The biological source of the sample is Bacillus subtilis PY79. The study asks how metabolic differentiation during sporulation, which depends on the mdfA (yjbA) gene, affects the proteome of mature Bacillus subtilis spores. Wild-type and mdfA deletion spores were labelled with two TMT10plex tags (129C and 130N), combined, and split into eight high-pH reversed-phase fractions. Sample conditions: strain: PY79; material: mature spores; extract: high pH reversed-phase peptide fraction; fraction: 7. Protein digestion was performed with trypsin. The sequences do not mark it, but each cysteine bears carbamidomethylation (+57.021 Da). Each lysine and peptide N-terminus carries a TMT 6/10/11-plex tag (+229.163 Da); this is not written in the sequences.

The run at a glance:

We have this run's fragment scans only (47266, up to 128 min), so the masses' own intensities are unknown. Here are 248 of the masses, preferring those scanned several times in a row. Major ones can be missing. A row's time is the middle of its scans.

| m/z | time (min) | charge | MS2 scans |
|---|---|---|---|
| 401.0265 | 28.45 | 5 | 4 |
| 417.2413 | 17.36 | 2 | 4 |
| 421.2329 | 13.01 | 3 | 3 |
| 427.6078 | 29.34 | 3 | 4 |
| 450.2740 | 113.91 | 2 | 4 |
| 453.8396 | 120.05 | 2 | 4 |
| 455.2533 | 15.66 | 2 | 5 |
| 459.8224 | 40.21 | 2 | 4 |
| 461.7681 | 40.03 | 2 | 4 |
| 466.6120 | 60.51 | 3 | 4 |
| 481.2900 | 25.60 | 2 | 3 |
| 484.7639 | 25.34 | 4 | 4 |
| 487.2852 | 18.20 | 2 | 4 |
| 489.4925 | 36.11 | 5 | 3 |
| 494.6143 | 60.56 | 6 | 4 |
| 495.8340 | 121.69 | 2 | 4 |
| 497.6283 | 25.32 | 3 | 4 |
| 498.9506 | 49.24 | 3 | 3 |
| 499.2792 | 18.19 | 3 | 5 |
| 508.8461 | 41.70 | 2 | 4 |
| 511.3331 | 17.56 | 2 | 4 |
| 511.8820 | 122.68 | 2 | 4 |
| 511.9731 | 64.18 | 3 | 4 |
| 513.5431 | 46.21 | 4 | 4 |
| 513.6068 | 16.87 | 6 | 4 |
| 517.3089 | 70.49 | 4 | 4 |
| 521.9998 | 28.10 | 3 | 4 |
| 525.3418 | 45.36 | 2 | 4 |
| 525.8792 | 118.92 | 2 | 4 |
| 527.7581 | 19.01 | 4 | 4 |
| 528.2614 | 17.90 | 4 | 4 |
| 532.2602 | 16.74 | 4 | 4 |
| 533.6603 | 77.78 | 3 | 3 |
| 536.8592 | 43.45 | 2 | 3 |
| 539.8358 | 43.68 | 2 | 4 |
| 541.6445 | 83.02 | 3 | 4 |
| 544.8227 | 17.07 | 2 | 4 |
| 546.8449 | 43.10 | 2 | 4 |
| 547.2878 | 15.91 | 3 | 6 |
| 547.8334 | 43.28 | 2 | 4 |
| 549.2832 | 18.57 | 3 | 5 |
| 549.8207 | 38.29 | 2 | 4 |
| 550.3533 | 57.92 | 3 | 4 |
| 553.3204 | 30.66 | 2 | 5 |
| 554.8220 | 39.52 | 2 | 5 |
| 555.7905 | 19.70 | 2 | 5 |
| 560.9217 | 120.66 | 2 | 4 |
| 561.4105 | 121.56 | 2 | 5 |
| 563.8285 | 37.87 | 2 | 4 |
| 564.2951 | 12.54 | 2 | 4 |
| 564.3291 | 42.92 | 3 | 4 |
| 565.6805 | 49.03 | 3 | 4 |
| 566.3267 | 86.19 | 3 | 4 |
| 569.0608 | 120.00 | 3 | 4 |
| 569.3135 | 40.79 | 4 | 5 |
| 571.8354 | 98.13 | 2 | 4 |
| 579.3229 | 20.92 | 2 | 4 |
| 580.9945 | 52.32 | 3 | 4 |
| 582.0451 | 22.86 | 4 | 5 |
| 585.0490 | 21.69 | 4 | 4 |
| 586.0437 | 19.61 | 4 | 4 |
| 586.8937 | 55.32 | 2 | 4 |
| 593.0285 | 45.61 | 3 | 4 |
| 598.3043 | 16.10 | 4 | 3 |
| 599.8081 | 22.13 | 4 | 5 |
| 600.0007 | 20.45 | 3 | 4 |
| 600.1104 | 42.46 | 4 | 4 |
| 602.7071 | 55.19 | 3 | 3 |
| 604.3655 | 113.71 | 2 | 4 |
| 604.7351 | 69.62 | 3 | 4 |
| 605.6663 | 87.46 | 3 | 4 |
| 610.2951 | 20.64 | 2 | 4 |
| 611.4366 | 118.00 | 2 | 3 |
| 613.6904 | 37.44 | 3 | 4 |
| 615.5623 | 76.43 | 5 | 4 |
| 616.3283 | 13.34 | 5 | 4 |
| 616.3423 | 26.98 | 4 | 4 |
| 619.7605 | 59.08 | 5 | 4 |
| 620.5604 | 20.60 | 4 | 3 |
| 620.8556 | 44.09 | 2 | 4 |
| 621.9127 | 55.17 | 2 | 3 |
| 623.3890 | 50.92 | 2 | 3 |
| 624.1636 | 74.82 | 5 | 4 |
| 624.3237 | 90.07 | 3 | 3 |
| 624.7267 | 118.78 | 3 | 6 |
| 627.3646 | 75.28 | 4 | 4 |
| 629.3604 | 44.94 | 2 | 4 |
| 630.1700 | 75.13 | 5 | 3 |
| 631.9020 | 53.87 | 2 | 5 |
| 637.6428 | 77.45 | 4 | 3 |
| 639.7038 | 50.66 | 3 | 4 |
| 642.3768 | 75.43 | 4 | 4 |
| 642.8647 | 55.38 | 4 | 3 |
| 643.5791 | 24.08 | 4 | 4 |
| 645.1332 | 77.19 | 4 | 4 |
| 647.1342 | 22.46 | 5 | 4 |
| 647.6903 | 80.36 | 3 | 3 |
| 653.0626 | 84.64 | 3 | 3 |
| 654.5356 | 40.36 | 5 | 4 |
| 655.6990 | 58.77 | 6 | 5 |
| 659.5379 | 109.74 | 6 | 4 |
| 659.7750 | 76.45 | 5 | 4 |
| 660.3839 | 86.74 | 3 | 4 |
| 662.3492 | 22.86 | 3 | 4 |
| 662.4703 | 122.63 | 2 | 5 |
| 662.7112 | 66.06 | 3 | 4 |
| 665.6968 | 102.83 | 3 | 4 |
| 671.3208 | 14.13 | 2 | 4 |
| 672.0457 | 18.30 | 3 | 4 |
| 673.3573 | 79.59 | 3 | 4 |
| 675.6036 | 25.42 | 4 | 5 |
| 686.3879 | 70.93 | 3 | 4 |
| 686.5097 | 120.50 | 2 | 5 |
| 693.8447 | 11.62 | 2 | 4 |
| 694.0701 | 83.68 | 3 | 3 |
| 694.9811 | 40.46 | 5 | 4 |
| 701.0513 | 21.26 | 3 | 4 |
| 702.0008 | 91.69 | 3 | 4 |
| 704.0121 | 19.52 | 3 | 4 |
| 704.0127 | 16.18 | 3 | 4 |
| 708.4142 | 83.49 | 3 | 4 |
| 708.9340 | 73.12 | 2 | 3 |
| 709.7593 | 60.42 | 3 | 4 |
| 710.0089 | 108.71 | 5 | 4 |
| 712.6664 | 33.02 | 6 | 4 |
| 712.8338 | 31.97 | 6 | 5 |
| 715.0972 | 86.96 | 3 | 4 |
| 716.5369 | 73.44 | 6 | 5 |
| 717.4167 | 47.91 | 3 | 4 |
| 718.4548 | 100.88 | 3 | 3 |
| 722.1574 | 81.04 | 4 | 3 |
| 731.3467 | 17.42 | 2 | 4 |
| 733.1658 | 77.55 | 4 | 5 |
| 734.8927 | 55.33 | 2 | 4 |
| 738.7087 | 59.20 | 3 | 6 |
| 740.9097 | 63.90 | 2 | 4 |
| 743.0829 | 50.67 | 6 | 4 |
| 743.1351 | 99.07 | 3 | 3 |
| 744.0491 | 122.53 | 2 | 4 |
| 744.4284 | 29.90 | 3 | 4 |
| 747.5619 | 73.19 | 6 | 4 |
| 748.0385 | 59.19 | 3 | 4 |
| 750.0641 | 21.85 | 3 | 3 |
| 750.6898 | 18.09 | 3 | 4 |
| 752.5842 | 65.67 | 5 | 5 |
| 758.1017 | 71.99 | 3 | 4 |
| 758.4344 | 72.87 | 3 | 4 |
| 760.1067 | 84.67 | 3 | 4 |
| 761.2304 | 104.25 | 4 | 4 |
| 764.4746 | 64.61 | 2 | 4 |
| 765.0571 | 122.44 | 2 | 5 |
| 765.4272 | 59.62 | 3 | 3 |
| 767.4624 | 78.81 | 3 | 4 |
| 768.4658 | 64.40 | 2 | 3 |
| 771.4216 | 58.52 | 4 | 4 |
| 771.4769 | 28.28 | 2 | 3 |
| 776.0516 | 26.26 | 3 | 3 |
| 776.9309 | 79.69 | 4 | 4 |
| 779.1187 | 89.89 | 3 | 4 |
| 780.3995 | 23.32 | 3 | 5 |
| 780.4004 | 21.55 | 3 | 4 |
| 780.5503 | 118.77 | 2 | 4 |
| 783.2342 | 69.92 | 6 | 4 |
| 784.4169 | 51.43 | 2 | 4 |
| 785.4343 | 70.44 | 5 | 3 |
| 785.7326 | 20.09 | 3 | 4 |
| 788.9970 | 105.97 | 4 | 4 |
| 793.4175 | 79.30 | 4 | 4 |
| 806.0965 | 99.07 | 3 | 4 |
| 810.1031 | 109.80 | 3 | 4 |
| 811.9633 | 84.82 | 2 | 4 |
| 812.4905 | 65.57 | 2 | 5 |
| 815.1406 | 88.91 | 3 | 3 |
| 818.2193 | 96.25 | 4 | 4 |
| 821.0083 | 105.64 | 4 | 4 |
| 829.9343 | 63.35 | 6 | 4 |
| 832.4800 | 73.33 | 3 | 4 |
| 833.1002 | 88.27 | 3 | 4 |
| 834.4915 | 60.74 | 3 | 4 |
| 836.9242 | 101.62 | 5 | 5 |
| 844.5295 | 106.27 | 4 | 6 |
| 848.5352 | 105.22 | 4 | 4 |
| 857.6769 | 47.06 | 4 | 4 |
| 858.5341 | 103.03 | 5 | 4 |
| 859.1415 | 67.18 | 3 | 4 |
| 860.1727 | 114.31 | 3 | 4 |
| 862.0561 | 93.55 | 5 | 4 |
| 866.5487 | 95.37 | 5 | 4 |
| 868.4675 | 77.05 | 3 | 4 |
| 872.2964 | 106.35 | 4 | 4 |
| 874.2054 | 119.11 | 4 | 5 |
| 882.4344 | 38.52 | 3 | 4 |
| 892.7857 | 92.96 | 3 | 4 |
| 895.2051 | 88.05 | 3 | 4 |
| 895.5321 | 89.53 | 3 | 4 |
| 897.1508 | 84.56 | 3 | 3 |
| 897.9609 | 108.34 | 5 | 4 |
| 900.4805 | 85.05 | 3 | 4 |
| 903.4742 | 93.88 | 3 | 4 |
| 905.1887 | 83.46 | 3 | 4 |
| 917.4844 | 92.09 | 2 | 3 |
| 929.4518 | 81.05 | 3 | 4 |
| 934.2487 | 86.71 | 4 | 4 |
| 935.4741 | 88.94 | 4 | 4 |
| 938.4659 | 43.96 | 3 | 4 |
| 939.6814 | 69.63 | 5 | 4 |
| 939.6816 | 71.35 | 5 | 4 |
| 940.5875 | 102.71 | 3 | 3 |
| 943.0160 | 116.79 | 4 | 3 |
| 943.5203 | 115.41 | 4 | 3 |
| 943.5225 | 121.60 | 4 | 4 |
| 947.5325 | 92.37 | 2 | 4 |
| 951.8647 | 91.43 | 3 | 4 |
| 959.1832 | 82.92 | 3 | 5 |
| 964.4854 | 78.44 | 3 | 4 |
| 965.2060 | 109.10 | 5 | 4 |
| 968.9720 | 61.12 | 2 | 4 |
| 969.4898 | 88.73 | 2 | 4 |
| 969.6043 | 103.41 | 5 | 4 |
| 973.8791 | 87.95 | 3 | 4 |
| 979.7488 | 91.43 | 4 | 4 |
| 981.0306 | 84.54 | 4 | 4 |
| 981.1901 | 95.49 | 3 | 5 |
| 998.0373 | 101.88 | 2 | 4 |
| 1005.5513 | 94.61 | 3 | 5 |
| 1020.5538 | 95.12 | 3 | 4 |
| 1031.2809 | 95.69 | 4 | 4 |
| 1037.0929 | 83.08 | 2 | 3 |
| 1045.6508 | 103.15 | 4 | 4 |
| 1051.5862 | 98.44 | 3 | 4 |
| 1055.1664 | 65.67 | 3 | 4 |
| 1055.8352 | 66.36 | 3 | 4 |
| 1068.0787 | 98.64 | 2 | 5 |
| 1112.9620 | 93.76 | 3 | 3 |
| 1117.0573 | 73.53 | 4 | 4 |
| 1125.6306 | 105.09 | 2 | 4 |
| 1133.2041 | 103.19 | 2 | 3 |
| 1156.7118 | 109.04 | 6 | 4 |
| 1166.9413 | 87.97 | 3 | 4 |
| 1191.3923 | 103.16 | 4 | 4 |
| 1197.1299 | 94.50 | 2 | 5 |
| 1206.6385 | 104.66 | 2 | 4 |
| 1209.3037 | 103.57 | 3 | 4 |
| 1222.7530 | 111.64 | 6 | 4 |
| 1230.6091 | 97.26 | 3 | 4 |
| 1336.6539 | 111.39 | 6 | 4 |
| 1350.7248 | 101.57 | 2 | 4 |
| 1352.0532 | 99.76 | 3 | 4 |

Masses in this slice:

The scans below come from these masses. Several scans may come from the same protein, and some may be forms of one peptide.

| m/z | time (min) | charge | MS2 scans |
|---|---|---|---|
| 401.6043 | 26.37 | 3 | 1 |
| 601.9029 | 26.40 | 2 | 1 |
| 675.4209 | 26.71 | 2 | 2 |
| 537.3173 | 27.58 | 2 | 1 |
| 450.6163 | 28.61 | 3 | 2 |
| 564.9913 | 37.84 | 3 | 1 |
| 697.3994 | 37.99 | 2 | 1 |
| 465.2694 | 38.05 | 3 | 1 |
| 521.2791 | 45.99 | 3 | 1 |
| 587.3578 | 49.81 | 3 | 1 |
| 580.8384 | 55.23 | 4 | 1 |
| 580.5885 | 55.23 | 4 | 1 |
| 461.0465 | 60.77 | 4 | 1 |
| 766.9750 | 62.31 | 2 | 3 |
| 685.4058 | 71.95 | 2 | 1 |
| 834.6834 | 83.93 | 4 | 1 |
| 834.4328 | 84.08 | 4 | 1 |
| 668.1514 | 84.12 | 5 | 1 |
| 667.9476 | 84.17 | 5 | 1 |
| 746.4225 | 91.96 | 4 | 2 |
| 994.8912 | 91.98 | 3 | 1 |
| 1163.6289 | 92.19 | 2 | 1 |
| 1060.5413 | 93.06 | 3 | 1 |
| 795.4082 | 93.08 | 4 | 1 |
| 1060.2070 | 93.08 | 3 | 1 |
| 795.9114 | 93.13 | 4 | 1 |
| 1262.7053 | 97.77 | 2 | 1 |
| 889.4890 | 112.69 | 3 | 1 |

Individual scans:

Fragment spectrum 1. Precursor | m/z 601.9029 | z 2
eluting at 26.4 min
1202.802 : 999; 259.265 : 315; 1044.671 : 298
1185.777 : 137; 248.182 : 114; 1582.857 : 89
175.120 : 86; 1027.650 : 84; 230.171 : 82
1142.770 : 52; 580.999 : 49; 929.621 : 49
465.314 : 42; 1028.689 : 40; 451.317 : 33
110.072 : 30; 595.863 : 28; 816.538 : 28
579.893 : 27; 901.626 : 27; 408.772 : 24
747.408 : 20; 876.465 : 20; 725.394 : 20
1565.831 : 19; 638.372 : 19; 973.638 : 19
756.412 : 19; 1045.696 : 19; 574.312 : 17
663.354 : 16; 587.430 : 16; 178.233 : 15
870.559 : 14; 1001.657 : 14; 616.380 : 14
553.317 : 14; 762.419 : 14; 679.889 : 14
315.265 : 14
Top candidate: KATGIVR
ID confidence: 90%
Protein: Stage V sporulation protein T (spoVT, P37554)
Fragment matches: y1 175.12 | y6 616.38 | b1 587.43 | b4 816.54 | b4(2+) 408.77 | b5 929.62 | b5(2+) 465.31 | b6 1028.69 | a5 901.63 | precursor 1202.80 | whole tag 230.17

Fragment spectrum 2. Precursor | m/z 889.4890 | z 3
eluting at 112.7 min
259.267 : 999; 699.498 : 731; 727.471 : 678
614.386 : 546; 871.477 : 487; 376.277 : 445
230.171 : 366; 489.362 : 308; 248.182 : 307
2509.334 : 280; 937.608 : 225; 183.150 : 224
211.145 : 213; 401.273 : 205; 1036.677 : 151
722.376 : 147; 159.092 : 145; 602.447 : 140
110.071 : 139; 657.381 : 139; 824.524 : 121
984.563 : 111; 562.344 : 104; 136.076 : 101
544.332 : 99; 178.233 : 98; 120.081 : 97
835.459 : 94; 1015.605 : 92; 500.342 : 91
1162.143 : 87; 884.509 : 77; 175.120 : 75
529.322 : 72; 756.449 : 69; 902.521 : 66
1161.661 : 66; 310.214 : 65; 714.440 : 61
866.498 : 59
Top candidate: SNLIGTSLFGDGIAAALLCGEK with an M+1 precursor
ID confidence: 90%
Protein: Putative chalcone synthase (bcsA, P54157)
Fragment matches: y1 376.28 | y3 562.34 | y4 722.38 | y5 835.46 | y9 1161.66 | b3 544.33 | b5 714.44 | b7 902.52 | b8 1015.61 | y11-H2O(2+) 657.38 | b7-H2O 884.51 | Imm-F 120.08 | whole tag 230.17

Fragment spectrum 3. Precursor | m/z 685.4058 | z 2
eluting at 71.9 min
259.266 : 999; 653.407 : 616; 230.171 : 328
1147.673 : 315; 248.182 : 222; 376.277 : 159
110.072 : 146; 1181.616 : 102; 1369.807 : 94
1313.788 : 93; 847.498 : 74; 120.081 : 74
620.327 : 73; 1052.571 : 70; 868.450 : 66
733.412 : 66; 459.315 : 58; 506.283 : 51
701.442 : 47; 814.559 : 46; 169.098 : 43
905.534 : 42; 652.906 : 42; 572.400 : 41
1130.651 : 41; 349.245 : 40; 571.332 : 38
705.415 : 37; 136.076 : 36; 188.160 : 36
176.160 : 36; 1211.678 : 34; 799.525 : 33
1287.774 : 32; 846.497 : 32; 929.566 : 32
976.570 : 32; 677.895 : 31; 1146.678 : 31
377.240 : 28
Top candidate: FENLLM(ox)K with an M+1 precursor
ID confidence: 90%
Protein: Polyketide biosynthesis 3-hydroxy-3-methylglutaryl-ACP synthase PksG (pksG, P40830)
Fragment matches: y1 376.28 | b1 377.24 | b2 506.28 | b3 620.33 | b4 733.41 | b5 846.50 | y2-CH4SO 459.32 | y3-CH4SO 572.40 | y5-CH4SO 799.53 | a1 349.25 | a4 705.42 | precursor-CH4SO(2+) 652.91 | Imm-F 120.08 | whole tag 230.17 | precursor-CH4SO(2+) isotope 653.41 | b5 isotope 847.50

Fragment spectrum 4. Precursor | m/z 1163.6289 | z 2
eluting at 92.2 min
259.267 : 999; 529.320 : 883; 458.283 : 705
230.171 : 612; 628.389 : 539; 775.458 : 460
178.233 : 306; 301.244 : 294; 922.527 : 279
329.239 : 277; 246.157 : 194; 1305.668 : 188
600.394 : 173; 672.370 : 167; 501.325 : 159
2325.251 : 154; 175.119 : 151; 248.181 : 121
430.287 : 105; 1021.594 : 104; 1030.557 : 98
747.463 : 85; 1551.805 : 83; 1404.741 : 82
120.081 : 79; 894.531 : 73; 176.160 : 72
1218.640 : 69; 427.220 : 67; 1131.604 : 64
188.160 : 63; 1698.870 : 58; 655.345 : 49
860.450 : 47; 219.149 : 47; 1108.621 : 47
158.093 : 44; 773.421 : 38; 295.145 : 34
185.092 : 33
Top candidate: VEAVFFVSSTGLSTPSIEAR
ID confidence: 99%
Protein: Putative chalcone synthase (bcsA, P54157)
Fragment matches: y1 175.12 | y2 246.16 | y6 672.37 | y7 773.42 | y8 860.45 | y10 1030.56 | y11 1131.60 | y12 1218.64 | y13 1305.67 | y14 1404.74 | y15 1551.81 | y16 1698.87 | b1 329.24 | b2 458.28 | b3 529.32 | b4 628.39 | b5 775.46 | b6 922.53 | b7 1021.59 | b8 1108.62 | y1-NH3 158.09 | y6-NH3 655.35 | a1 301.24 | a2 430.29 | a3 501.33 | a4 600.39 | a5 747.46 | a6 894.53 | internal PS 185.09 | internal FF 295.15 | internal PSIE 427.22 | Imm-F 120.08 | whole tag 230.17

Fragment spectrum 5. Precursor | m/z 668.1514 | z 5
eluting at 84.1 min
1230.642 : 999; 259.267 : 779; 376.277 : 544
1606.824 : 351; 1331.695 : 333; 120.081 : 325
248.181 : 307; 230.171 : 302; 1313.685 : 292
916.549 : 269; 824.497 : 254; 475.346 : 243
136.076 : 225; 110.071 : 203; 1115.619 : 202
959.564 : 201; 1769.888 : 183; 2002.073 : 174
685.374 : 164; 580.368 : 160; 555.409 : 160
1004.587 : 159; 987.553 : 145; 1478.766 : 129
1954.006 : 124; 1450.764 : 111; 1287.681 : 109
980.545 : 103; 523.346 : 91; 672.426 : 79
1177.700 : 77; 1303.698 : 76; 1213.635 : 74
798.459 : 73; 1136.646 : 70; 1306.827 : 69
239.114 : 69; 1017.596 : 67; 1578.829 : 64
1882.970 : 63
Top candidate: RVPGANYQDTFQYLAYHTPFGGM(ox)VK with an M+2 precursor
ID confidence: 95%
Protein: Polyketide biosynthesis 3-hydroxy-3-methylglutaryl-ACP synthase PksG (pksG, P40830)
Fragment matches: y1 376.28 | y2 475.35 | y7 980.55 | b6 824.50 | b7 987.55 | b8 1115.62 | b9 1230.64 | b10 1331.70 | b11 1478.77 | b12 1606.82 | b13 1769.89 | b14 1882.97 | b15 1954.01 | y5-CH4SO 672.43 | y7-CH4SO 916.55 | y8-CH4SO 1017.60 | b10-H2O 1313.69 | a7 959.56 | a10 1303.70 | a11 1450.76 | a12 1578.83 | internal HT 239.11 | Imm-H 110.07 | Imm-F 120.08 | Imm-Y 136.08 | whole tag 230.17

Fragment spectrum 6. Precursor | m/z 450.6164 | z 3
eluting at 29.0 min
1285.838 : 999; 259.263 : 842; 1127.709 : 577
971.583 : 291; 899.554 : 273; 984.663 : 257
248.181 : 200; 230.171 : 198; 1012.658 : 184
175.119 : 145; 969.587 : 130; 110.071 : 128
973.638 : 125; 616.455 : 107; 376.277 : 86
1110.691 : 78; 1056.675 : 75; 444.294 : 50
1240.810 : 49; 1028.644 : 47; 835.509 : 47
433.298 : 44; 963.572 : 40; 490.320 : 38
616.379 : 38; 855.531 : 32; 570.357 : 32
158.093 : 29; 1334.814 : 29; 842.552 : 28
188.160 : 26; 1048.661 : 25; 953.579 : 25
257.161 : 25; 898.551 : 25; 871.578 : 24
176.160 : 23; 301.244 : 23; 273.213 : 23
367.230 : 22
Relative to scan 1, the neutral mass is about 147.04 Da heavier. The peaks in common include that scan's y1 and y6. Moved by the same mass: that scan's b4 to 963.57 (b5 here).
Top candidate: M(ox)KATGIVR
ID confidence: 85%
Protein: Stage V sporulation protein T (spoVT, P37554)
Fragment matches: y1 175.12 | y4 444.29 | y6 616.38 | y7 973.64 | b5 963.57 | y1-NH3 158.09 | y2-NH3 257.16 | b4-CH4SO 842.55 | b6-CH4SO 1012.66 | whole tag 230.17

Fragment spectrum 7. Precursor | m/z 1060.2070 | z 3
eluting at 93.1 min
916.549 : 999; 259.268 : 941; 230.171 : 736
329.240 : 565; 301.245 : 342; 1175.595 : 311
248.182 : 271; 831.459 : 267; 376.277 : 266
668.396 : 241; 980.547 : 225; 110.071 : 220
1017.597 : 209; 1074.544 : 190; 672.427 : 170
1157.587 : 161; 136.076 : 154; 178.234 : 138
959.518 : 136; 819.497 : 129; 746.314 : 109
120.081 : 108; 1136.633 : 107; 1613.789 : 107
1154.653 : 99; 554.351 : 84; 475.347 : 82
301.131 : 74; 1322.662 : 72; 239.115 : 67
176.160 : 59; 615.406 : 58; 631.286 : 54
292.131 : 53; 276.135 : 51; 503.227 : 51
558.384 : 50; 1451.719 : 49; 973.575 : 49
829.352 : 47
Top candidate: VPGANYQDTFQYLAYHTPFGGM(ox)VK
ID confidence: 99%
Protein: Polyketide biosynthesis 3-hydroxy-3-methylglutaryl-ACP synthase PksG (pksG, P40830)
Fragment matches: y1 376.28 | y2 475.35 | y7 980.55 | b1 329.24 | b4 554.35 | b5 668.40 | b6 831.46 | b7 959.52 | b8 1074.54 | b9 1175.60 | b10 1322.66 | b12 1613.79 | y3-CH4SO 558.38 | y4-CH4SO 615.41 | y5-CH4SO 672.43 | y6-CH4SO 819.50 | y7-CH4SO 916.55 | y8-CH4SO 1017.60 | y9-CH4SO 1154.65 | b9-H2O 1157.59 | a1 301.25 | internal HT 239.12 | internal FQ 276.14 | internal YQ 292.13 | internal YH 301.13 | internal PGANY 503.23 | internal PGANYQ 631.29 | Imm-H 110.07 | Imm-F 120.08 | Imm-Y 136.08 | whole tag 230.17

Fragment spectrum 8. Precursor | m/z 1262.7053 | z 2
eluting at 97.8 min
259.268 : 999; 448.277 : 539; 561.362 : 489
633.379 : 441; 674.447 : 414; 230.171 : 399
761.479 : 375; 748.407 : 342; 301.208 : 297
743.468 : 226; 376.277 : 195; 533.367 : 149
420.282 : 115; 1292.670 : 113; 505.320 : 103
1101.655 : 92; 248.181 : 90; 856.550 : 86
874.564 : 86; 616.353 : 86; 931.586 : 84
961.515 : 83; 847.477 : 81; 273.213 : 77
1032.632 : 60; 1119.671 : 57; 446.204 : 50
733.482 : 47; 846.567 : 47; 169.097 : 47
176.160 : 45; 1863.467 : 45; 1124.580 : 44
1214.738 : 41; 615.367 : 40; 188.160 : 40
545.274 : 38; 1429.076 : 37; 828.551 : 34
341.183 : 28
Top candidate: AFILSIGTSLPAYNVN(deam)QEK
ID confidence: 99%
Protein: Putative chalcone synthase (bcsA, P54157)
Fragment matches: y1 376.28 | y2 505.32 | y3 633.38 | y4 748.41 | y5 847.48 | y6 961.52 | y7 1124.58 | y9 1292.67 | b1 301.21 | b2 448.28 | b3 561.36 | b4 674.45 | b5 761.48 | b6 874.56 | b7 931.59 | b8 1032.63 | b9 1119.67 | y3-H2O 615.37 | y3-NH3 616.35 | b5-H2O 743.47 | b6-H2O 856.55 | b9-H2O 1101.66 | b10-H2O 1214.74 | a1 273.21 | a2 420.28 | a3 533.37 | a5 733.48 | a6 846.57 | internal PA 169.10 | internal PAYN 446.20 | internal PAYNV 545.27 | whole tag 230.17

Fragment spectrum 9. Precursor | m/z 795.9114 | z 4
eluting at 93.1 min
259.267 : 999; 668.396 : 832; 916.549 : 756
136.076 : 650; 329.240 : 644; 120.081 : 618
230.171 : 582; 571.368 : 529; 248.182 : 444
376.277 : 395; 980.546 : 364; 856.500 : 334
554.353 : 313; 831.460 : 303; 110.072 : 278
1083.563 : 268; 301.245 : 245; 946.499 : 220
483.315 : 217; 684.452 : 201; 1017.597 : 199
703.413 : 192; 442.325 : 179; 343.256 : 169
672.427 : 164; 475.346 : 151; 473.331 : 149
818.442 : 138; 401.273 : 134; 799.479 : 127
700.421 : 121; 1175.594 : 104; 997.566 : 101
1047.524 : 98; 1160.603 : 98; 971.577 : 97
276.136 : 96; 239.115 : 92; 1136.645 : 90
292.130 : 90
Top candidate: VPGANYQDTFQYLAYHTPFGGM(ox)VK with an M+2 precursor
ID confidence: 85%
Protein: Polyketide biosynthesis 3-hydroxy-3-methylglutaryl-ACP synthase PksG (pksG, P40830)
Fragment matches: y1 376.28 | y2 475.35 | y7 980.55 | b1 329.24 | b3 483.32 | b4 554.35 | b5 668.40 | b6 831.46 | b9 1175.59 | y5-CH4SO 672.43 | y7-CH4SO 916.55 | y8-CH4SO 1017.60 | a1 301.25 | internal HT 239.12 | internal FQ 276.14 | internal YQ 292.13 | Imm-H 110.07 | Imm-F 120.08 | Imm-Y 136.08 | whole tag 230.17

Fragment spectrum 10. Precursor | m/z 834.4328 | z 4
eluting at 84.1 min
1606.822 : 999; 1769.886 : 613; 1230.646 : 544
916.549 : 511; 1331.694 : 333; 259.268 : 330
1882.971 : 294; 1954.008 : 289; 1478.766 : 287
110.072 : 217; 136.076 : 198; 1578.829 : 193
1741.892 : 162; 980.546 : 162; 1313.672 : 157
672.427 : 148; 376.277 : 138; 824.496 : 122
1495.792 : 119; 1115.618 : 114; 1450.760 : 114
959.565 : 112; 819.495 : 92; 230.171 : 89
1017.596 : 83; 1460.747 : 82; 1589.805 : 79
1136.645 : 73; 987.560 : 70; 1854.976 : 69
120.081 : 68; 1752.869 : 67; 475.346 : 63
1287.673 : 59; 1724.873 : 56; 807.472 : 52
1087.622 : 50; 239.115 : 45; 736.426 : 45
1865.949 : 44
Compared with scan 7, this peptide measures about 156.10 Da heavier. Recurring here: scan 7's y1, y2 and y7. Shifted by that mass: scan 7's b5 to 824.50 (b6 here), b6 to 987.56 (b7 here), b7 to 1115.62 (b8 here), b8 to 1230.65 (b9 here), b9 to 1331.69 (b10 here).
Top candidate: RVPGANYQDTFQYLAYHTPFGGM(ox)VK
ID confidence: 99%
Protein: Polyketide biosynthesis 3-hydroxy-3-methylglutaryl-ACP synthase PksG (pksG, P40830)
Fragment matches: y1 376.28 | y2 475.35 | y5 736.43 | y7 980.55 | b6 824.50 | b7 987.56 | b8 1115.62 | b9 1230.65 | b10 1331.69 | b11 1478.77 | b12 1606.82 | b13 1769.89 | b14 1882.97 | b15 1954.01 | y5-CH4SO 672.43 | y6-CH4SO 819.50 | y7-CH4SO 916.55 | y8-CH4SO 1017.60 | b6-NH3 807.47 | b11-H2O 1460.75 | b12-NH3 1589.81 | b13-NH3 1752.87 | b14-NH3 1865.95 | a7 959.57 | a8 1087.62 | a11 1450.76 | a12 1578.83 | a13 1741.89 | a14 1854.98 | internal HT 239.12 | Imm-H 110.07 | Imm-F 120.08 | Imm-Y 136.08 | whole tag 230.17

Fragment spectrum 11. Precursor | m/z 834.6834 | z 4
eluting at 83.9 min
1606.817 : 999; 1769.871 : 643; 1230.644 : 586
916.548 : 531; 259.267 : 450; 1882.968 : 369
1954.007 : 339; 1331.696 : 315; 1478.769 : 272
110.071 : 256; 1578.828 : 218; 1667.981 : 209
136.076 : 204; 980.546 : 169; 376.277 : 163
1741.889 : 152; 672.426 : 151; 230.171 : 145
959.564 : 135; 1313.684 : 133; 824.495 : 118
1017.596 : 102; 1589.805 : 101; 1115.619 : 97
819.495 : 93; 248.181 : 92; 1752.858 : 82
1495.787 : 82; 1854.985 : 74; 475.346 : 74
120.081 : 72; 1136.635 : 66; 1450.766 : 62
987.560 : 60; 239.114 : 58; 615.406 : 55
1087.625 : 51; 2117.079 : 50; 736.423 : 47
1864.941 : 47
Top candidate: RVPGANYQDTFQYLAYHTPFGGM(ox)VK with an M+1 precursor
ID confidence: 99%
Protein: Polyketide biosynthesis 3-hydroxy-3-methylglutaryl-ACP synthase PksG (pksG, P40830)
Fragment matches: y1 376.28 | y2 475.35 | y5 736.42 | y7 980.55 | b6 824.50 | b7 987.56 | b8 1115.62 | b9 1230.64 | b10 1331.70 | b11 1478.77 | b12 1606.82 | b13 1769.87 | b14 1882.97 | b15 1954.01 | b16 2117.08 | y4-CH4SO 615.41 | y5-CH4SO 672.43 | y6-CH4SO 819.50 | y7-CH4SO 916.55 | y8-CH4SO 1017.60 | b10-H2O 1313.68 | b12-NH3 1589.81 | b13-NH3 1752.86 | a7 959.56 | a8 1087.63 | a11 1450.77 | a12 1578.83 | a13 1741.89 | a14 1854.99 | internal HT 239.11 | Imm-H 110.07 | Imm-F 120.08 | Imm-Y 136.08 | whole tag 230.17

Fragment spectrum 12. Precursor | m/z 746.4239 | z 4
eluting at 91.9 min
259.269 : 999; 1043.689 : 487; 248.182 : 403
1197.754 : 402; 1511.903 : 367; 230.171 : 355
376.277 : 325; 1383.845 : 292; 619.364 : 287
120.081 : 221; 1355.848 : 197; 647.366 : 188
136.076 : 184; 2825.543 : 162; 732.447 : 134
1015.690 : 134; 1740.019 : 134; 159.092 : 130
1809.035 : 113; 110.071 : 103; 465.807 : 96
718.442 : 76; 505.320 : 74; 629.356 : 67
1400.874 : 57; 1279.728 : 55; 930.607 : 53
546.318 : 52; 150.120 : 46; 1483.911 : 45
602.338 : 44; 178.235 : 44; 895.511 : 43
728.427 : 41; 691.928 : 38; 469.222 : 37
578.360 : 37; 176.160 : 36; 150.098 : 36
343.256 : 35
Top candidate: IKETLPGWQLDSFNYLNEK
ID confidence: 90%
Protein: Uncharacterized protein YqcI (yqcI, P45944)
Fragment matches: y1 376.28 | y2 505.32 | y3 619.36 | y4 732.45 | y5 895.51 | b1 343.26 | b4 930.61 | b4(2+) 465.81 | b5 1043.69 | b7 1197.75 | b8 1383.85 | b9 1511.90 | b11 1740.02 | y3-NH3 602.34 | b12-H2O 1809.04 | a5 1015.69 | a8 1355.85 | a9 1483.91 | internal PGWQ 469.22 | Imm-F 120.08 | Imm-Y 136.08 | Imm-W 159.09 | whole tag 230.17

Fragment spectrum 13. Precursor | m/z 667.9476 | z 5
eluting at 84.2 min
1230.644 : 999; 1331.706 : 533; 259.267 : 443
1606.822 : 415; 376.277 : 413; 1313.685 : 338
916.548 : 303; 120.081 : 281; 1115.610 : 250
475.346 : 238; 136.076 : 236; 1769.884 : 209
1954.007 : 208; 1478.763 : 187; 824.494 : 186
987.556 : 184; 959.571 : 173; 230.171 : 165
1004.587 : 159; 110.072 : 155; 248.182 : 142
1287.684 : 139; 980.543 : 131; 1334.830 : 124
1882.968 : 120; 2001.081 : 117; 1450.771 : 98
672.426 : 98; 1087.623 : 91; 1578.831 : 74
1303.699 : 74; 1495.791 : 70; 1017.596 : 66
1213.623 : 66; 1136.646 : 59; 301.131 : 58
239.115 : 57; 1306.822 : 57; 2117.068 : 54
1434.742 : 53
Top candidate: RVPGANYQDTFQYLAYHTPFGGM(ox)VK with an M+1 precursor
ID confidence: 95%
Protein: Polyketide biosynthesis 3-hydroxy-3-methylglutaryl-ACP synthase PksG (pksG, P40830)
Fragment matches: y1 376.28 | y2 475.35 | y7 980.54 | b6 824.49 | b7 987.56 | b8 1115.61 | b9 1230.64 | b10 1331.71 | b11 1478.76 | b12 1606.82 | b13 1769.88 | b14 1882.97 | b15 1954.01 | b16 2117.07 | y5-CH4SO 672.43 | y7-CH4SO 916.55 | y8-CH4SO 1017.60 | y11-H2O 1434.74 | b9-NH3 1213.62 | b10-H2O 1313.69 | a8 1087.62 | a10 1303.70 | a11 1450.77 | a12 1578.83 | internal HT 239.12 | internal YH 301.13 | Imm-H 110.07 | Imm-F 120.08 | Imm-Y 136.08 | whole tag 230.17

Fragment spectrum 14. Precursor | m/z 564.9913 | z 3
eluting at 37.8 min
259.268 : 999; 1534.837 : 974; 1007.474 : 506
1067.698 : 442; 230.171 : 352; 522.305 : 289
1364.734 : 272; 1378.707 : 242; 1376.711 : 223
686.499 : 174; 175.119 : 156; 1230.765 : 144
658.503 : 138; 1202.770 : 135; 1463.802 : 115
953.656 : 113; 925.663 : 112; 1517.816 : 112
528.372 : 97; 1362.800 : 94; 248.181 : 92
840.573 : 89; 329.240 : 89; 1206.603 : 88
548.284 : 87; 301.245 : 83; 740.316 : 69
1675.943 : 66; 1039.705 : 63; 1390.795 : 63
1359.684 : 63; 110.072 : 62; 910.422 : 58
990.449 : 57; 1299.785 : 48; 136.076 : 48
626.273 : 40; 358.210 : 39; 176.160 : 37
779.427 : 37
Top candidate: VKPGLNYCQR
ID confidence: 99%
Protein: Polyketide biosynthesis 3-hydroxy-3-methylglutaryl-ACP synthase PksG (pksG, P40830)
Fragment matches: y1 175.12 | y4 626.27 | y5 740.32 | y7 910.42 | y8 1007.47 | y9 1364.73 | b1 329.24 | b2 686.50 | b4 840.57 | b5 953.66 | b6 1067.70 | b7 1230.77 | b8 1390.80 | y8-NH3 990.45 | a1 301.25 | a2 658.50 | a5 925.66 | a6 1039.71 | a7 1202.77 | a8 1362.80 | Imm-Y 136.08 | whole tag 230.17

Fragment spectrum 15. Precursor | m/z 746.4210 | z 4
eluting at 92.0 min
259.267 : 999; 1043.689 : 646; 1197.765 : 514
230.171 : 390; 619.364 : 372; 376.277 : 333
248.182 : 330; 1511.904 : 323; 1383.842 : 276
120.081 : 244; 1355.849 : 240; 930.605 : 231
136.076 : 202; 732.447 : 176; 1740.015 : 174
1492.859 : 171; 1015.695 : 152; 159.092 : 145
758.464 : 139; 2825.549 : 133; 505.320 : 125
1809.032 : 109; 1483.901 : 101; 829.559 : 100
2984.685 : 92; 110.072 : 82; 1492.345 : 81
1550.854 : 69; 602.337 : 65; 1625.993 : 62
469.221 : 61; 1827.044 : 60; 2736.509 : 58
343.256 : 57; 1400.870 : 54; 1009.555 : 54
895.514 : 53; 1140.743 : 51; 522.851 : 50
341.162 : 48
The same precursor as scan 12 and at about the same time. Recurring here: that scan's b8, b9, b11, y1, y2, y3, y4 and y5.
Top candidate: IKETLPGWQLDSFNYLNEK
ID confidence: 99%
Protein: Uncharacterized protein YqcI (yqcI, P45944)
Fragment matches: y1 376.28 | y2 505.32 | y3 619.36 | y4 732.45 | y5 895.51 | y6 1009.56 | b1 343.26 | b3 829.56 | b4 930.61 | b5 1043.69 | b6 1140.74 | b7 1197.77 | b8 1383.84 | b9 1511.90 | b11 1740.02 | b12 1827.04 | y3-NH3 602.34 | b12-H2O 1809.03 | a5 1015.70 | a8 1355.85 | a9 1483.90 | internal PGW 341.16 | internal PGWQ 469.22 | Imm-F 120.08 | Imm-Y 136.08 | Imm-W 159.09 | whole tag 230.17

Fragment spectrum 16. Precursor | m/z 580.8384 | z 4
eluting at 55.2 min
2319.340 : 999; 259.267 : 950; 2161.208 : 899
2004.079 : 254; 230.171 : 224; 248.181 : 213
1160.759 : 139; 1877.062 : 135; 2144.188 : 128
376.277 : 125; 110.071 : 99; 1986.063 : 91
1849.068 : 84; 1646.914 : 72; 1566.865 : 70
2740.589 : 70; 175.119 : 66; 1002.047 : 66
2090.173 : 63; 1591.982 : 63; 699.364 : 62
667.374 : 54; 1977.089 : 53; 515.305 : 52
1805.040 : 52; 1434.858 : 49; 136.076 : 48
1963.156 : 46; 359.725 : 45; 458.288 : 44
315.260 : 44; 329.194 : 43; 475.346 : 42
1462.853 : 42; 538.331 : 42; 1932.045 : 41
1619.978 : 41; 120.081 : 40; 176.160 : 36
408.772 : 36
Top candidate: IGDKENKFPCIPGR with an M+2 precursor
ID confidence: 75%
Protein: Uncharacterized protein YqcI (yqcI, P45944), if the peptide is right
Fragment matches: y1 175.12 | y3 329.19 | y6 699.36 | b3 515.31 | b8 1619.98 | b10 1877.06 | a1 315.26 | a8 1591.98 | a10 1849.07 | Imm-F 120.08 | whole tag 230.17

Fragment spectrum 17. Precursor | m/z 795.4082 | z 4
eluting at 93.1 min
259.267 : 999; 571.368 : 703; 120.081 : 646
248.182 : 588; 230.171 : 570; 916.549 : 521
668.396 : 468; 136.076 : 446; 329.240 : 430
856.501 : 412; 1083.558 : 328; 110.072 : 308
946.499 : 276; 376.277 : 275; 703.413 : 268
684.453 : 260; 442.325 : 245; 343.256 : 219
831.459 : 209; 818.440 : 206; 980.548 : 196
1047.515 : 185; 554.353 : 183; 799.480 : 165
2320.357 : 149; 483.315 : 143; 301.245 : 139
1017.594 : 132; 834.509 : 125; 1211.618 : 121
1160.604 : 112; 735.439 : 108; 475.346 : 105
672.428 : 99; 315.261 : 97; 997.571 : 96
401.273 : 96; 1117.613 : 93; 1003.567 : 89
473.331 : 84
Same neutral mass as scan 7, in a different charge state and at about the same time. The peaks in common include that scan's b1, b4, b5, b6, y1, y2 and y7.
Top candidate: VPGANYQDTFQYLAYHTPFGGM(ox)VK
ID confidence: 90%
Protein: Polyketide biosynthesis 3-hydroxy-3-methylglutaryl-ACP synthase PksG (pksG, P40830)
Fragment matches: y1 376.28 | y2 475.35 | y7 980.55 | b1 329.24 | b3 483.32 | b4 554.35 | b5 668.40 | b6 831.46 | y5-CH4SO 672.43 | y7-CH4SO 916.55 | y8-CH4SO 1017.59 | a1 301.25 | Imm-H 110.07 | Imm-F 120.08 | Imm-Y 136.08 | whole tag 230.17

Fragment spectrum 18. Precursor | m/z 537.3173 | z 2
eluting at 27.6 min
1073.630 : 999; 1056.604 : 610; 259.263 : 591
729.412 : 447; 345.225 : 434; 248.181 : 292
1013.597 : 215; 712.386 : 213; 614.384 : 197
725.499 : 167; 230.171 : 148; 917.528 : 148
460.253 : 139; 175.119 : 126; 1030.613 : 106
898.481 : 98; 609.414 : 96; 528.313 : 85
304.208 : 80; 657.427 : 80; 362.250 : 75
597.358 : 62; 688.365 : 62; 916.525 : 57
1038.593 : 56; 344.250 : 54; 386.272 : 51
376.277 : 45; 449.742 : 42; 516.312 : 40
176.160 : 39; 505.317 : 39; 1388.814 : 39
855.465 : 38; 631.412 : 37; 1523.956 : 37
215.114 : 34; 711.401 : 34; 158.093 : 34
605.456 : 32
Top candidate: RIDDLGR
ID confidence: 98%
Protein: Stage V sporulation protein T (spoVT, P37554)
Fragment matches: y1 175.12 | y3 345.23 | y4 460.25 | y6 688.37 | b1 386.27 | b3 614.38 | b4 729.41 | y1-NH3 158.09 | y2-NH3 215.11 | b3-NH3 597.36 | b4-H2O 711.40 | b4-NH3 712.39 | precursor-H2O(2+) 528.31 | precursor 1073.63 | whole tag 230.17

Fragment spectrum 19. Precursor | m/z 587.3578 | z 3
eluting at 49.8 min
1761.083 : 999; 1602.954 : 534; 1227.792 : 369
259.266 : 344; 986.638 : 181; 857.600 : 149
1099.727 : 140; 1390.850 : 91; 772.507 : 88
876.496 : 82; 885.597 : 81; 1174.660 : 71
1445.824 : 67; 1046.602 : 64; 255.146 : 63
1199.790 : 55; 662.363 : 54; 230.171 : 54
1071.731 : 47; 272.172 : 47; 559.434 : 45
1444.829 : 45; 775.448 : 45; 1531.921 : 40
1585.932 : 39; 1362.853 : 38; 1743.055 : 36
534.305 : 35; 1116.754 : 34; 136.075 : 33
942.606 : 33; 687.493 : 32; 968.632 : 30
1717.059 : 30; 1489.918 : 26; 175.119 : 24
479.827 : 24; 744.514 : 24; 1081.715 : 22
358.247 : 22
Top candidate: not identified

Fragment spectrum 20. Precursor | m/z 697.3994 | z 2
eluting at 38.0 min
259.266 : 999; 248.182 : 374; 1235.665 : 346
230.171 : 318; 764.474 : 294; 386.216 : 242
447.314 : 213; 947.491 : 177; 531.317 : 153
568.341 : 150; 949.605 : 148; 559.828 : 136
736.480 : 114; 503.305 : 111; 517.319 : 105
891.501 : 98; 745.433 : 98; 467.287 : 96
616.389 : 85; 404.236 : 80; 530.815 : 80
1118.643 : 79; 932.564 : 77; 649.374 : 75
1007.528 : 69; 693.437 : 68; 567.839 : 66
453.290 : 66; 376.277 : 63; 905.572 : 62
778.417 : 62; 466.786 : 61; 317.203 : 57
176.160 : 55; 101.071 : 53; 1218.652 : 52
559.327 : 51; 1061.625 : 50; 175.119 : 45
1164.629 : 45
Top candidate: SSVLESDAK
ID confidence: 99%
Protein: Stage V sporulation protein T (spoVT, P37554)
Fragment matches: y1 376.28 | y2 447.31 | y4 649.37 | y5 778.42 | y6 891.50 | b1 317.20 | b2 404.24 | b3 503.31 | b4 616.39 | b5 745.43 | b7 947.49 | whole tag 230.17

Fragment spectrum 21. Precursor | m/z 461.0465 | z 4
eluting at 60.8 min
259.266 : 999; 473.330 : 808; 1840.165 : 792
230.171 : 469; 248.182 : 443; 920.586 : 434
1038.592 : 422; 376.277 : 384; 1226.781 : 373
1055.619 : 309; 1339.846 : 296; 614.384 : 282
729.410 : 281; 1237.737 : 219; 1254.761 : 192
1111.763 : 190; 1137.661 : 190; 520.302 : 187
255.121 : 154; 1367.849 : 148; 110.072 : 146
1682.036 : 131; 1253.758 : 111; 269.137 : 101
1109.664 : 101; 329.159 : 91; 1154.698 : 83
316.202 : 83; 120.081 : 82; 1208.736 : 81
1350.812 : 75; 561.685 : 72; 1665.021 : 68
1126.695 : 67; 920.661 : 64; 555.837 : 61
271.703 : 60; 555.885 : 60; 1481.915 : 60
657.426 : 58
Top candidate: RIDDLGRVVIPK with an M+2 precursor
ID confidence: 99%
Protein: Stage V sporulation protein T (spoVT, P37554)
Fragment matches: y1 376.28 | y2 473.33 | y8(2+) 555.89 | b3 614.38 | b4 729.41 | b7 1055.62 | b8 1154.70 | b9 1253.76 | b7-NH3 1038.59 | b8-NH3 1137.66 | a8 1126.70 | whole tag 230.17 | b9 isotope 1254.76

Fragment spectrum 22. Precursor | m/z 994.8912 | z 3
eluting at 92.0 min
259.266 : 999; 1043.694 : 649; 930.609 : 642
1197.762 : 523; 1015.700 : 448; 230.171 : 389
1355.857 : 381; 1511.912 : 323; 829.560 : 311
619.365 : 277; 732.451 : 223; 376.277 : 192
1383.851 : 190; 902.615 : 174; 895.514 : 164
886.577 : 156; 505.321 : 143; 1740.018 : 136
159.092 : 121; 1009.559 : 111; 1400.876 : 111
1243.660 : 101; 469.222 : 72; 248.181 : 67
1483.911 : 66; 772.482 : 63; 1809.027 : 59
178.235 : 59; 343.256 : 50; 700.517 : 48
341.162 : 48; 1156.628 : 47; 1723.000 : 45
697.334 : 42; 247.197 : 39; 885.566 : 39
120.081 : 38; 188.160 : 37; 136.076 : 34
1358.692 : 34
The same neutral mass as scan 15, in a different charge state and at about the same time. The peaks in common include that scan's b9, b11, y1, y2, y3, y4, y5 and y6.
Top candidate: IKETLPGWQLDSFNYLNEK
ID confidence: 99%
Protein: Uncharacterized protein YqcI (yqcI, P45944)
Fragment matches: y1 376.28 | y2 505.32 | y3 619.37 | y4 732.45 | y5 895.51 | y6 1009.56 | y7 1156.63 | y8 1243.66 | y9 1358.69 | b1 343.26 | b2 700.52 | b3 829.56 | b4 930.61 | b5 1043.69 | b7 1197.76 | b8 1383.85 | b9 1511.91 | b11 1740.02 | b11-NH3 1723.00 | a4 902.62 | a5 1015.70 | a8 1355.86 | a9 1483.91 | internal PGW 341.16 | internal PGWQ 469.22 | internal PGWQLD 697.33 | Imm-F 120.08 | Imm-Y 136.08 | Imm-W 159.09 | whole tag 230.17

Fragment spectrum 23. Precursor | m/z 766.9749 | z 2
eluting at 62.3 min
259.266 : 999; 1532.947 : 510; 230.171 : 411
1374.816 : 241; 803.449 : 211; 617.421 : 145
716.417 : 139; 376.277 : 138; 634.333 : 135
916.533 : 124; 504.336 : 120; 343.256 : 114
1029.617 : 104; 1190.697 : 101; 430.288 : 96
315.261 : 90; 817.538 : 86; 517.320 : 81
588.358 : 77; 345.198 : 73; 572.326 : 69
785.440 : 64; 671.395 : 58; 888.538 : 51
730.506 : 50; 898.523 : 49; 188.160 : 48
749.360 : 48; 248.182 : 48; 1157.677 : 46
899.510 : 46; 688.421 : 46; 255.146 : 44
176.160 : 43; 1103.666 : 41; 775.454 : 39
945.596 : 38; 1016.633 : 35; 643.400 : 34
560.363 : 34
Top candidate: LSSAQSILQK
ID confidence: 99%
Protein: Putative chalcone synthase (bcsA, P54157)
Fragment matches: y1 376.28 | y2 504.34 | y3 617.42 | y4 730.51 | y5 817.54 | y6 945.60 | y7 1016.63 | y8 1103.67 | y9 1190.70 | b1 343.26 | b2 430.29 | b3 517.32 | b4 588.36 | b5 716.42 | b6 803.45 | b7 916.53 | b8 1029.62 | b9 1157.68 | b6-H2O 785.44 | b7-H2O 898.52 | b7-NH3 899.51 | a1 315.26 | a4 560.36 | a5 688.42 | a6 775.45 | a7 888.54 | precursor 1532.95 | whole tag 230.17

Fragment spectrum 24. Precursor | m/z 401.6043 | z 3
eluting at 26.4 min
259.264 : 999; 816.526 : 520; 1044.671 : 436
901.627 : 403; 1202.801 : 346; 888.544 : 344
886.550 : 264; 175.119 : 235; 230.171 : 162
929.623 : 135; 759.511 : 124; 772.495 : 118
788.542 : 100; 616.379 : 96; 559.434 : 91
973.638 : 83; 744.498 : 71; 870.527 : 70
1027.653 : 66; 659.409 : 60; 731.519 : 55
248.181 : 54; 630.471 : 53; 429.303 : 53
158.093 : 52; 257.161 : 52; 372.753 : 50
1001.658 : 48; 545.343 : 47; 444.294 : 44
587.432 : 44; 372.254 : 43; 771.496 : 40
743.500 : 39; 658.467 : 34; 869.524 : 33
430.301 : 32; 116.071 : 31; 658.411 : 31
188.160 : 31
Same neutral mass as scan 1, in a different charge state and at about the same time. Recurring here: that scan's b1, b5, y1 and y6.
Top candidate: KATGIVR
ID confidence: 99%
Protein: Stage V sporulation protein T (spoVT, P37554)
Fragment matches: y1 175.12 | y4 444.29 | y5 545.34 | y6 616.38 | b1 587.43 | b2 658.47 | b3 759.51 | b5 929.62 | y1-NH3 158.09 | y2-NH3 257.16 | a1 559.43 | a2 630.47 | a3 731.52 | a5 901.63 | precursor 1202.80 | whole tag 230.17

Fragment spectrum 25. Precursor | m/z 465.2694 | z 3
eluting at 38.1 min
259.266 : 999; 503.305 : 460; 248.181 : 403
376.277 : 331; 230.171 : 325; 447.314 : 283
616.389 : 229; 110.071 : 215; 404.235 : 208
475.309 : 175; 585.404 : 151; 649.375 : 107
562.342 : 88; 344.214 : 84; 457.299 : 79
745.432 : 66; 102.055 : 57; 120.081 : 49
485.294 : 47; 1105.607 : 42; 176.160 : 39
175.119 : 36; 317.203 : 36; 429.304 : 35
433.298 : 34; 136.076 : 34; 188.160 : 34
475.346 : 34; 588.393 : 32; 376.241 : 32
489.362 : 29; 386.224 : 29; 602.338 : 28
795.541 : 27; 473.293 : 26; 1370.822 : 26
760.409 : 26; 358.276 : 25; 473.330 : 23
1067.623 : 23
The same neutral mass as scan 20, at another charge and at about the same time. Shared peaks include that scan's b1, b2, b3, b4, b5, y1, y2 and y4.
Top candidate: SSVLESDAK
ID confidence: 99%
Protein: Stage V sporulation protein T (spoVT, P37554)
Fragment matches: y1 376.28 | y2 447.31 | y3 562.34 | y4 649.38 | b1 317.20 | b2 404.24 | b3 503.31 | b4 616.39 | b5 745.43 | y2-H2O 429.30 | y5-H2O 760.41 | b2-H2O 386.22 | b3-H2O 485.29 | a2 376.24 | a3 475.31 | a4 588.39 | Imm-E 102.06 | whole tag 230.17

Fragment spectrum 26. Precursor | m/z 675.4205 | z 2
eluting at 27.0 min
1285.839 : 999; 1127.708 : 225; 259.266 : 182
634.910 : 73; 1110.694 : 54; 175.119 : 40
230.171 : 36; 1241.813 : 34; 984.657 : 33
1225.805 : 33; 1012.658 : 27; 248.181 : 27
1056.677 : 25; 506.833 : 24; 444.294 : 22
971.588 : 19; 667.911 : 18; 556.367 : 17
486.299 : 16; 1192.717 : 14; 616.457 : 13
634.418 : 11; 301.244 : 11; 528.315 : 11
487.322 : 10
Top candidate: M(ox)KATGIVR
ID confidence: 90%
Protein: Stage V sporulation protein T (spoVT, P37554)
Fragment matches: y1 175.12 | y4 444.29 | y7(2+) 487.32 | y5-NH3 528.32 | b6-CH4SO 1012.66 | whole tag 230.17

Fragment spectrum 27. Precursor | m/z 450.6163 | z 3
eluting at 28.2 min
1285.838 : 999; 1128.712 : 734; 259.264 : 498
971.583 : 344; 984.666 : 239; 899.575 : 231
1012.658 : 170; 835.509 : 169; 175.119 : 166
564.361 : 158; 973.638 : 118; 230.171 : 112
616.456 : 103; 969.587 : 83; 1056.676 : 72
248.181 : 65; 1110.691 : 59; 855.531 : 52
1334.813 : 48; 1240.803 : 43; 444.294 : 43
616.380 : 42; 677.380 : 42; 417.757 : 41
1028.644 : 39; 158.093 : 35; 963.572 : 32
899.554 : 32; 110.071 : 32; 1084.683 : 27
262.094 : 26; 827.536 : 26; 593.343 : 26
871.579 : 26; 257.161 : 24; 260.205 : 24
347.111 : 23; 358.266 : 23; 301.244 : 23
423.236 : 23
Same precursor as scan 6. The peaks in common include that scan's b5, y1, y4, y6 and y7.
Top candidate: M(ox)KATGIVR
ID confidence: 90%
Protein: Stage V sporulation protein T (spoVT, P37554)
Fragment matches: y1 175.12 | y4 444.29 | y6 616.38 | y7 973.64 | b5 963.57 | y1-NH3 158.09 | y2-NH3 257.16 | b5-CH4SO 899.58 | b6-CH4SO 1012.66 | whole tag 230.17

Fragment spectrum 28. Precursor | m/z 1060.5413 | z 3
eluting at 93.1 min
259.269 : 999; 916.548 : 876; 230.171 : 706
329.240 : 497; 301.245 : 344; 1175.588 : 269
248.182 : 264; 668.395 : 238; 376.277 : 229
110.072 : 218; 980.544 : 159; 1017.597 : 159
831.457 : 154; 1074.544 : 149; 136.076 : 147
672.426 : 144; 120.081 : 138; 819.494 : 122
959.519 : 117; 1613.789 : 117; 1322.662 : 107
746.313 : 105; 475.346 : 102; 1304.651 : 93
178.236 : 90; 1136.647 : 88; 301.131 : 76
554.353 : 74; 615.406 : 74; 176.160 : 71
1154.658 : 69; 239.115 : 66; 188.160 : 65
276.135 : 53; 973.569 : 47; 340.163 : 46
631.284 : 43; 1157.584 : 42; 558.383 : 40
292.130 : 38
Top candidate: VPGANYQDTFQYLAYHTPFGGM(ox)VK with an M+1 precursor
ID confidence: 95%
Protein: Polyketide biosynthesis 3-hydroxy-3-methylglutaryl-ACP synthase PksG (pksG, P40830)
Fragment matches: y1 376.28 | y2 475.35 | y7 980.54 | b1 329.24 | b4 554.35 | b5 668.40 | b6 831.46 | b7 959.52 | b8 1074.54 | b9 1175.59 | b10 1322.66 | b12 1613.79 | y3-CH4SO 558.38 | y4-CH4SO 615.41 | y5-CH4SO 672.43 | y6-CH4SO 819.49 | y7-CH4SO 916.55 | y8-CH4SO 1017.60 | y9-CH4SO 1154.66 | b9-H2O 1157.58 | b10-H2O 1304.65 | a1 301.25 | internal HT 239.12 | internal FQ 276.14 | internal YQ 292.13 | internal YH 301.13 | internal PGAN 340.16 | internal PGANYQ 631.28 | Imm-H 110.07 | Imm-F 120.08 | Imm-Y 136.08 | whole tag 230.17

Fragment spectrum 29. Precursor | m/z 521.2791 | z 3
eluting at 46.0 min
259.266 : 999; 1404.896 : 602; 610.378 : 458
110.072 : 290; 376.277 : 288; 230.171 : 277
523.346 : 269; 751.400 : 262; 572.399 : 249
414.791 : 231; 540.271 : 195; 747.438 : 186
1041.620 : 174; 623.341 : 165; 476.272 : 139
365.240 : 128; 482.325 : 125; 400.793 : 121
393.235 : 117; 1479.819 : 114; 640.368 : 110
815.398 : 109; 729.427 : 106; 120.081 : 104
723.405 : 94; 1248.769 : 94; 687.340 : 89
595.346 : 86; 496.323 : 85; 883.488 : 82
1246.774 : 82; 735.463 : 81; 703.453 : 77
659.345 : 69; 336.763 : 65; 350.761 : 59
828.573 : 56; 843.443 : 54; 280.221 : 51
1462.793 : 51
Top candidate: YM(ox)FQHSFK
ID confidence: 99%
Protein: Putative chalcone synthase (bcsA, P54157)
Fragment matches: y1 376.28 | y2 523.35 | y3 610.38 | y4 747.44 | b1 393.24 | b2 540.27 | b3 687.34 | b4 815.40 | y4-H2O 729.43 | b2-CH4SO 476.27 | b3-CH4SO 623.34 | b4-CH4SO 751.40 | a1 365.24 | a3 659.35 | Imm-H 110.07 | Imm-F 120.08 | whole tag 230.17

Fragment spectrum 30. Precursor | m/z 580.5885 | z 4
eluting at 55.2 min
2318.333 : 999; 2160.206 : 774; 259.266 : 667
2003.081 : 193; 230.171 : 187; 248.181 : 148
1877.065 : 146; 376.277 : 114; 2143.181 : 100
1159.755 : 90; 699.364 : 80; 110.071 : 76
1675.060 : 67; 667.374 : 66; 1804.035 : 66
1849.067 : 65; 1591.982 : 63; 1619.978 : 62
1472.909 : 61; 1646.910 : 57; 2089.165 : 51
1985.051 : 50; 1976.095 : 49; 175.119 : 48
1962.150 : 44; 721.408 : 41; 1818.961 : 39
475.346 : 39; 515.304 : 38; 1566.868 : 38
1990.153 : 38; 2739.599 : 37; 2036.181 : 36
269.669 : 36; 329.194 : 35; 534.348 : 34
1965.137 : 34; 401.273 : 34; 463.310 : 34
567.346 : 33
Top candidate: IGDKENKFPCIPGR with an M+1 precursor
ID confidence: 80%
Protein: Uncharacterized protein YqcI (yqcI, P45944), if the peptide is right
Fragment matches: y1 175.12 | y3 329.19 | y6 699.36 | y11 1804.04 | y13 1976.10 | b3 515.30 | b7 1472.91 | b8 1619.98 | b10 1877.07 | b11 1990.15 | a8 1591.98 | a10 1849.07 | a11 1962.15 | precursor 2318.33 | whole tag 230.17

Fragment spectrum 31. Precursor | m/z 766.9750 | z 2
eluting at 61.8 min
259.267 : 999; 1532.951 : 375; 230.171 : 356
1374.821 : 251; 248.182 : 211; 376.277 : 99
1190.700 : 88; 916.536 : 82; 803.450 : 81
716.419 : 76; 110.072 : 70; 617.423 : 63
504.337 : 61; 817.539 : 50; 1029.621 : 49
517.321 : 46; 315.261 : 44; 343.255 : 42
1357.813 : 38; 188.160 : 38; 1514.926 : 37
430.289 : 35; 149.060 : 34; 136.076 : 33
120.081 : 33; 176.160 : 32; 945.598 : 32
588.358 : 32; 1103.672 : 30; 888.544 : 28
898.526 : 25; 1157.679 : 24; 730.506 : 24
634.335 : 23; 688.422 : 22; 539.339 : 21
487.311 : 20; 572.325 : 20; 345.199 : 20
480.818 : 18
The same precursor as scan 23. The peaks in common include scan 23's y1, y2, y3, y4, y5, y6, y8 and y9.
Top candidate: LSSAQSILQK
ID confidence: 99%
Protein: Putative chalcone synthase (bcsA, P54157)
Fragment matches: y1 376.28 | y2 504.34 | y3 617.42 | y4 730.51 | y5 817.54 | y6 945.60 | y8 1103.67 | y9 1190.70 | b1 343.26 | b2 430.29 | b3 517.32 | b4 588.36 | b5 716.42 | b6 803.45 | b7 916.54 | b8 1029.62 | b9 1157.68 | y2-NH3 487.31 | b7-H2O 898.53 | a1 315.26 | a5 688.42 | a7 888.54 | precursor 1532.95 | whole tag 230.17

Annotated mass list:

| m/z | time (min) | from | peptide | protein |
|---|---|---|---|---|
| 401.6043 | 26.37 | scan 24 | KATGIVR | spoVT |
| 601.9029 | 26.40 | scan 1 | KATGIVR | spoVT |
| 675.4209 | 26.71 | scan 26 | M(ox)KATGIVR | spoVT |
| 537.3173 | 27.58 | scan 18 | RIDDLGR | spoVT |
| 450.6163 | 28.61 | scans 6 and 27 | M(ox)KATGIVR | spoVT |
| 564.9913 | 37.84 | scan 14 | VKPGLNYCQR | pksG |
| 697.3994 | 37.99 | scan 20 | SSVLESDAK | spoVT |
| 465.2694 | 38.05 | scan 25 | SSVLESDAK | spoVT |
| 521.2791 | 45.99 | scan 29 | YM(ox)FQHSFK | bcsA |
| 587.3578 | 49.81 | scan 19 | not assigned | - |
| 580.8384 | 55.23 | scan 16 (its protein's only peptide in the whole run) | IGDKENKFPCIPGR with an M+2 precursor (uncertain) | yqcI, if the peptide is right (rests on one peptide) |
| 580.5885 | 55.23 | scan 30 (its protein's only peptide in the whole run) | IGDKENKFPCIPGR with an M+1 precursor (uncertain) | yqcI, if the peptide is right (rests on one peptide) |
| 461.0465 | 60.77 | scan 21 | RIDDLGRVVIPK with an M+2 precursor | spoVT |
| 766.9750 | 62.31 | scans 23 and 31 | LSSAQSILQK | bcsA |
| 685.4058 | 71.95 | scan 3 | FENLLM(ox)K with an M+1 precursor | pksG |
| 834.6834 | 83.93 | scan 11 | RVPGANYQDTFQYLAYHTPFGGM(ox)VK with an M+1 precursor | pksG |
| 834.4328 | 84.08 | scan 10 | RVPGANYQDTFQYLAYHTPFGGM(ox)VK | pksG |
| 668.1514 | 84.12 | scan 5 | RVPGANYQDTFQYLAYHTPFGGM(ox)VK with an M+2 precursor | pksG |
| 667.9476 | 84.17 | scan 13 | RVPGANYQDTFQYLAYHTPFGGM(ox)VK with an M+1 precursor | pksG |
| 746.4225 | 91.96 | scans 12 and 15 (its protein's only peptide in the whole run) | IKETLPGWQLDSFNYLNEK | yqcI (rests on one peptide) |
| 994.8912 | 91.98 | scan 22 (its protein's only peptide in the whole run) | IKETLPGWQLDSFNYLNEK | yqcI (rests on one peptide) |
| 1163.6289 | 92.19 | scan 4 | VEAVFFVSSTGLSTPSIEAR | bcsA |
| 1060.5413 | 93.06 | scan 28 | VPGANYQDTFQYLAYHTPFGGM(ox)VK with an M+1 precursor | pksG |
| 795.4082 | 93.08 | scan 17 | VPGANYQDTFQYLAYHTPFGGM(ox)VK | pksG |
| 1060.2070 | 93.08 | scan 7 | VPGANYQDTFQYLAYHTPFGGM(ox)VK | pksG |
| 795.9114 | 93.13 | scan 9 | VPGANYQDTFQYLAYHTPFGGM(ox)VK with an M+2 precursor | pksG |
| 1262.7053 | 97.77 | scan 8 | AFILSIGTSLPAYNVN(deam)QEK | bcsA |
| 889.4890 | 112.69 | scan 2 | SNLIGTSLFGDGIAAALLCGEK with an M+1 precursor | bcsA |

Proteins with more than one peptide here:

- Scans 1, 6, 18, 20, 21, 24, 25, 26 and 27: 5 peptides of Stage V sporulation protein T (spoVT, P37554). These scans cover residues 1-20 and 110-118 of its 178 residues.
- Scans 2, 4, 8, 23, 29 and 31: 5 peptides of Putative chalcone synthase (bcsA, P54157). These scans cover residues 2-20, 27-34, 104-123, 186-207 and 306-315 of its 365 residues.
- Scans 3, 5, 7, 9, 10, 11, 13, 14, 17 and 28: 4 peptides of Polyketide biosynthesis 3-hydroxy-3-methylglutaryl-ACP synthase PksG (pksG, P40830). These scans cover residues 34-40, 234-258 and 284-293 of its 420 residues.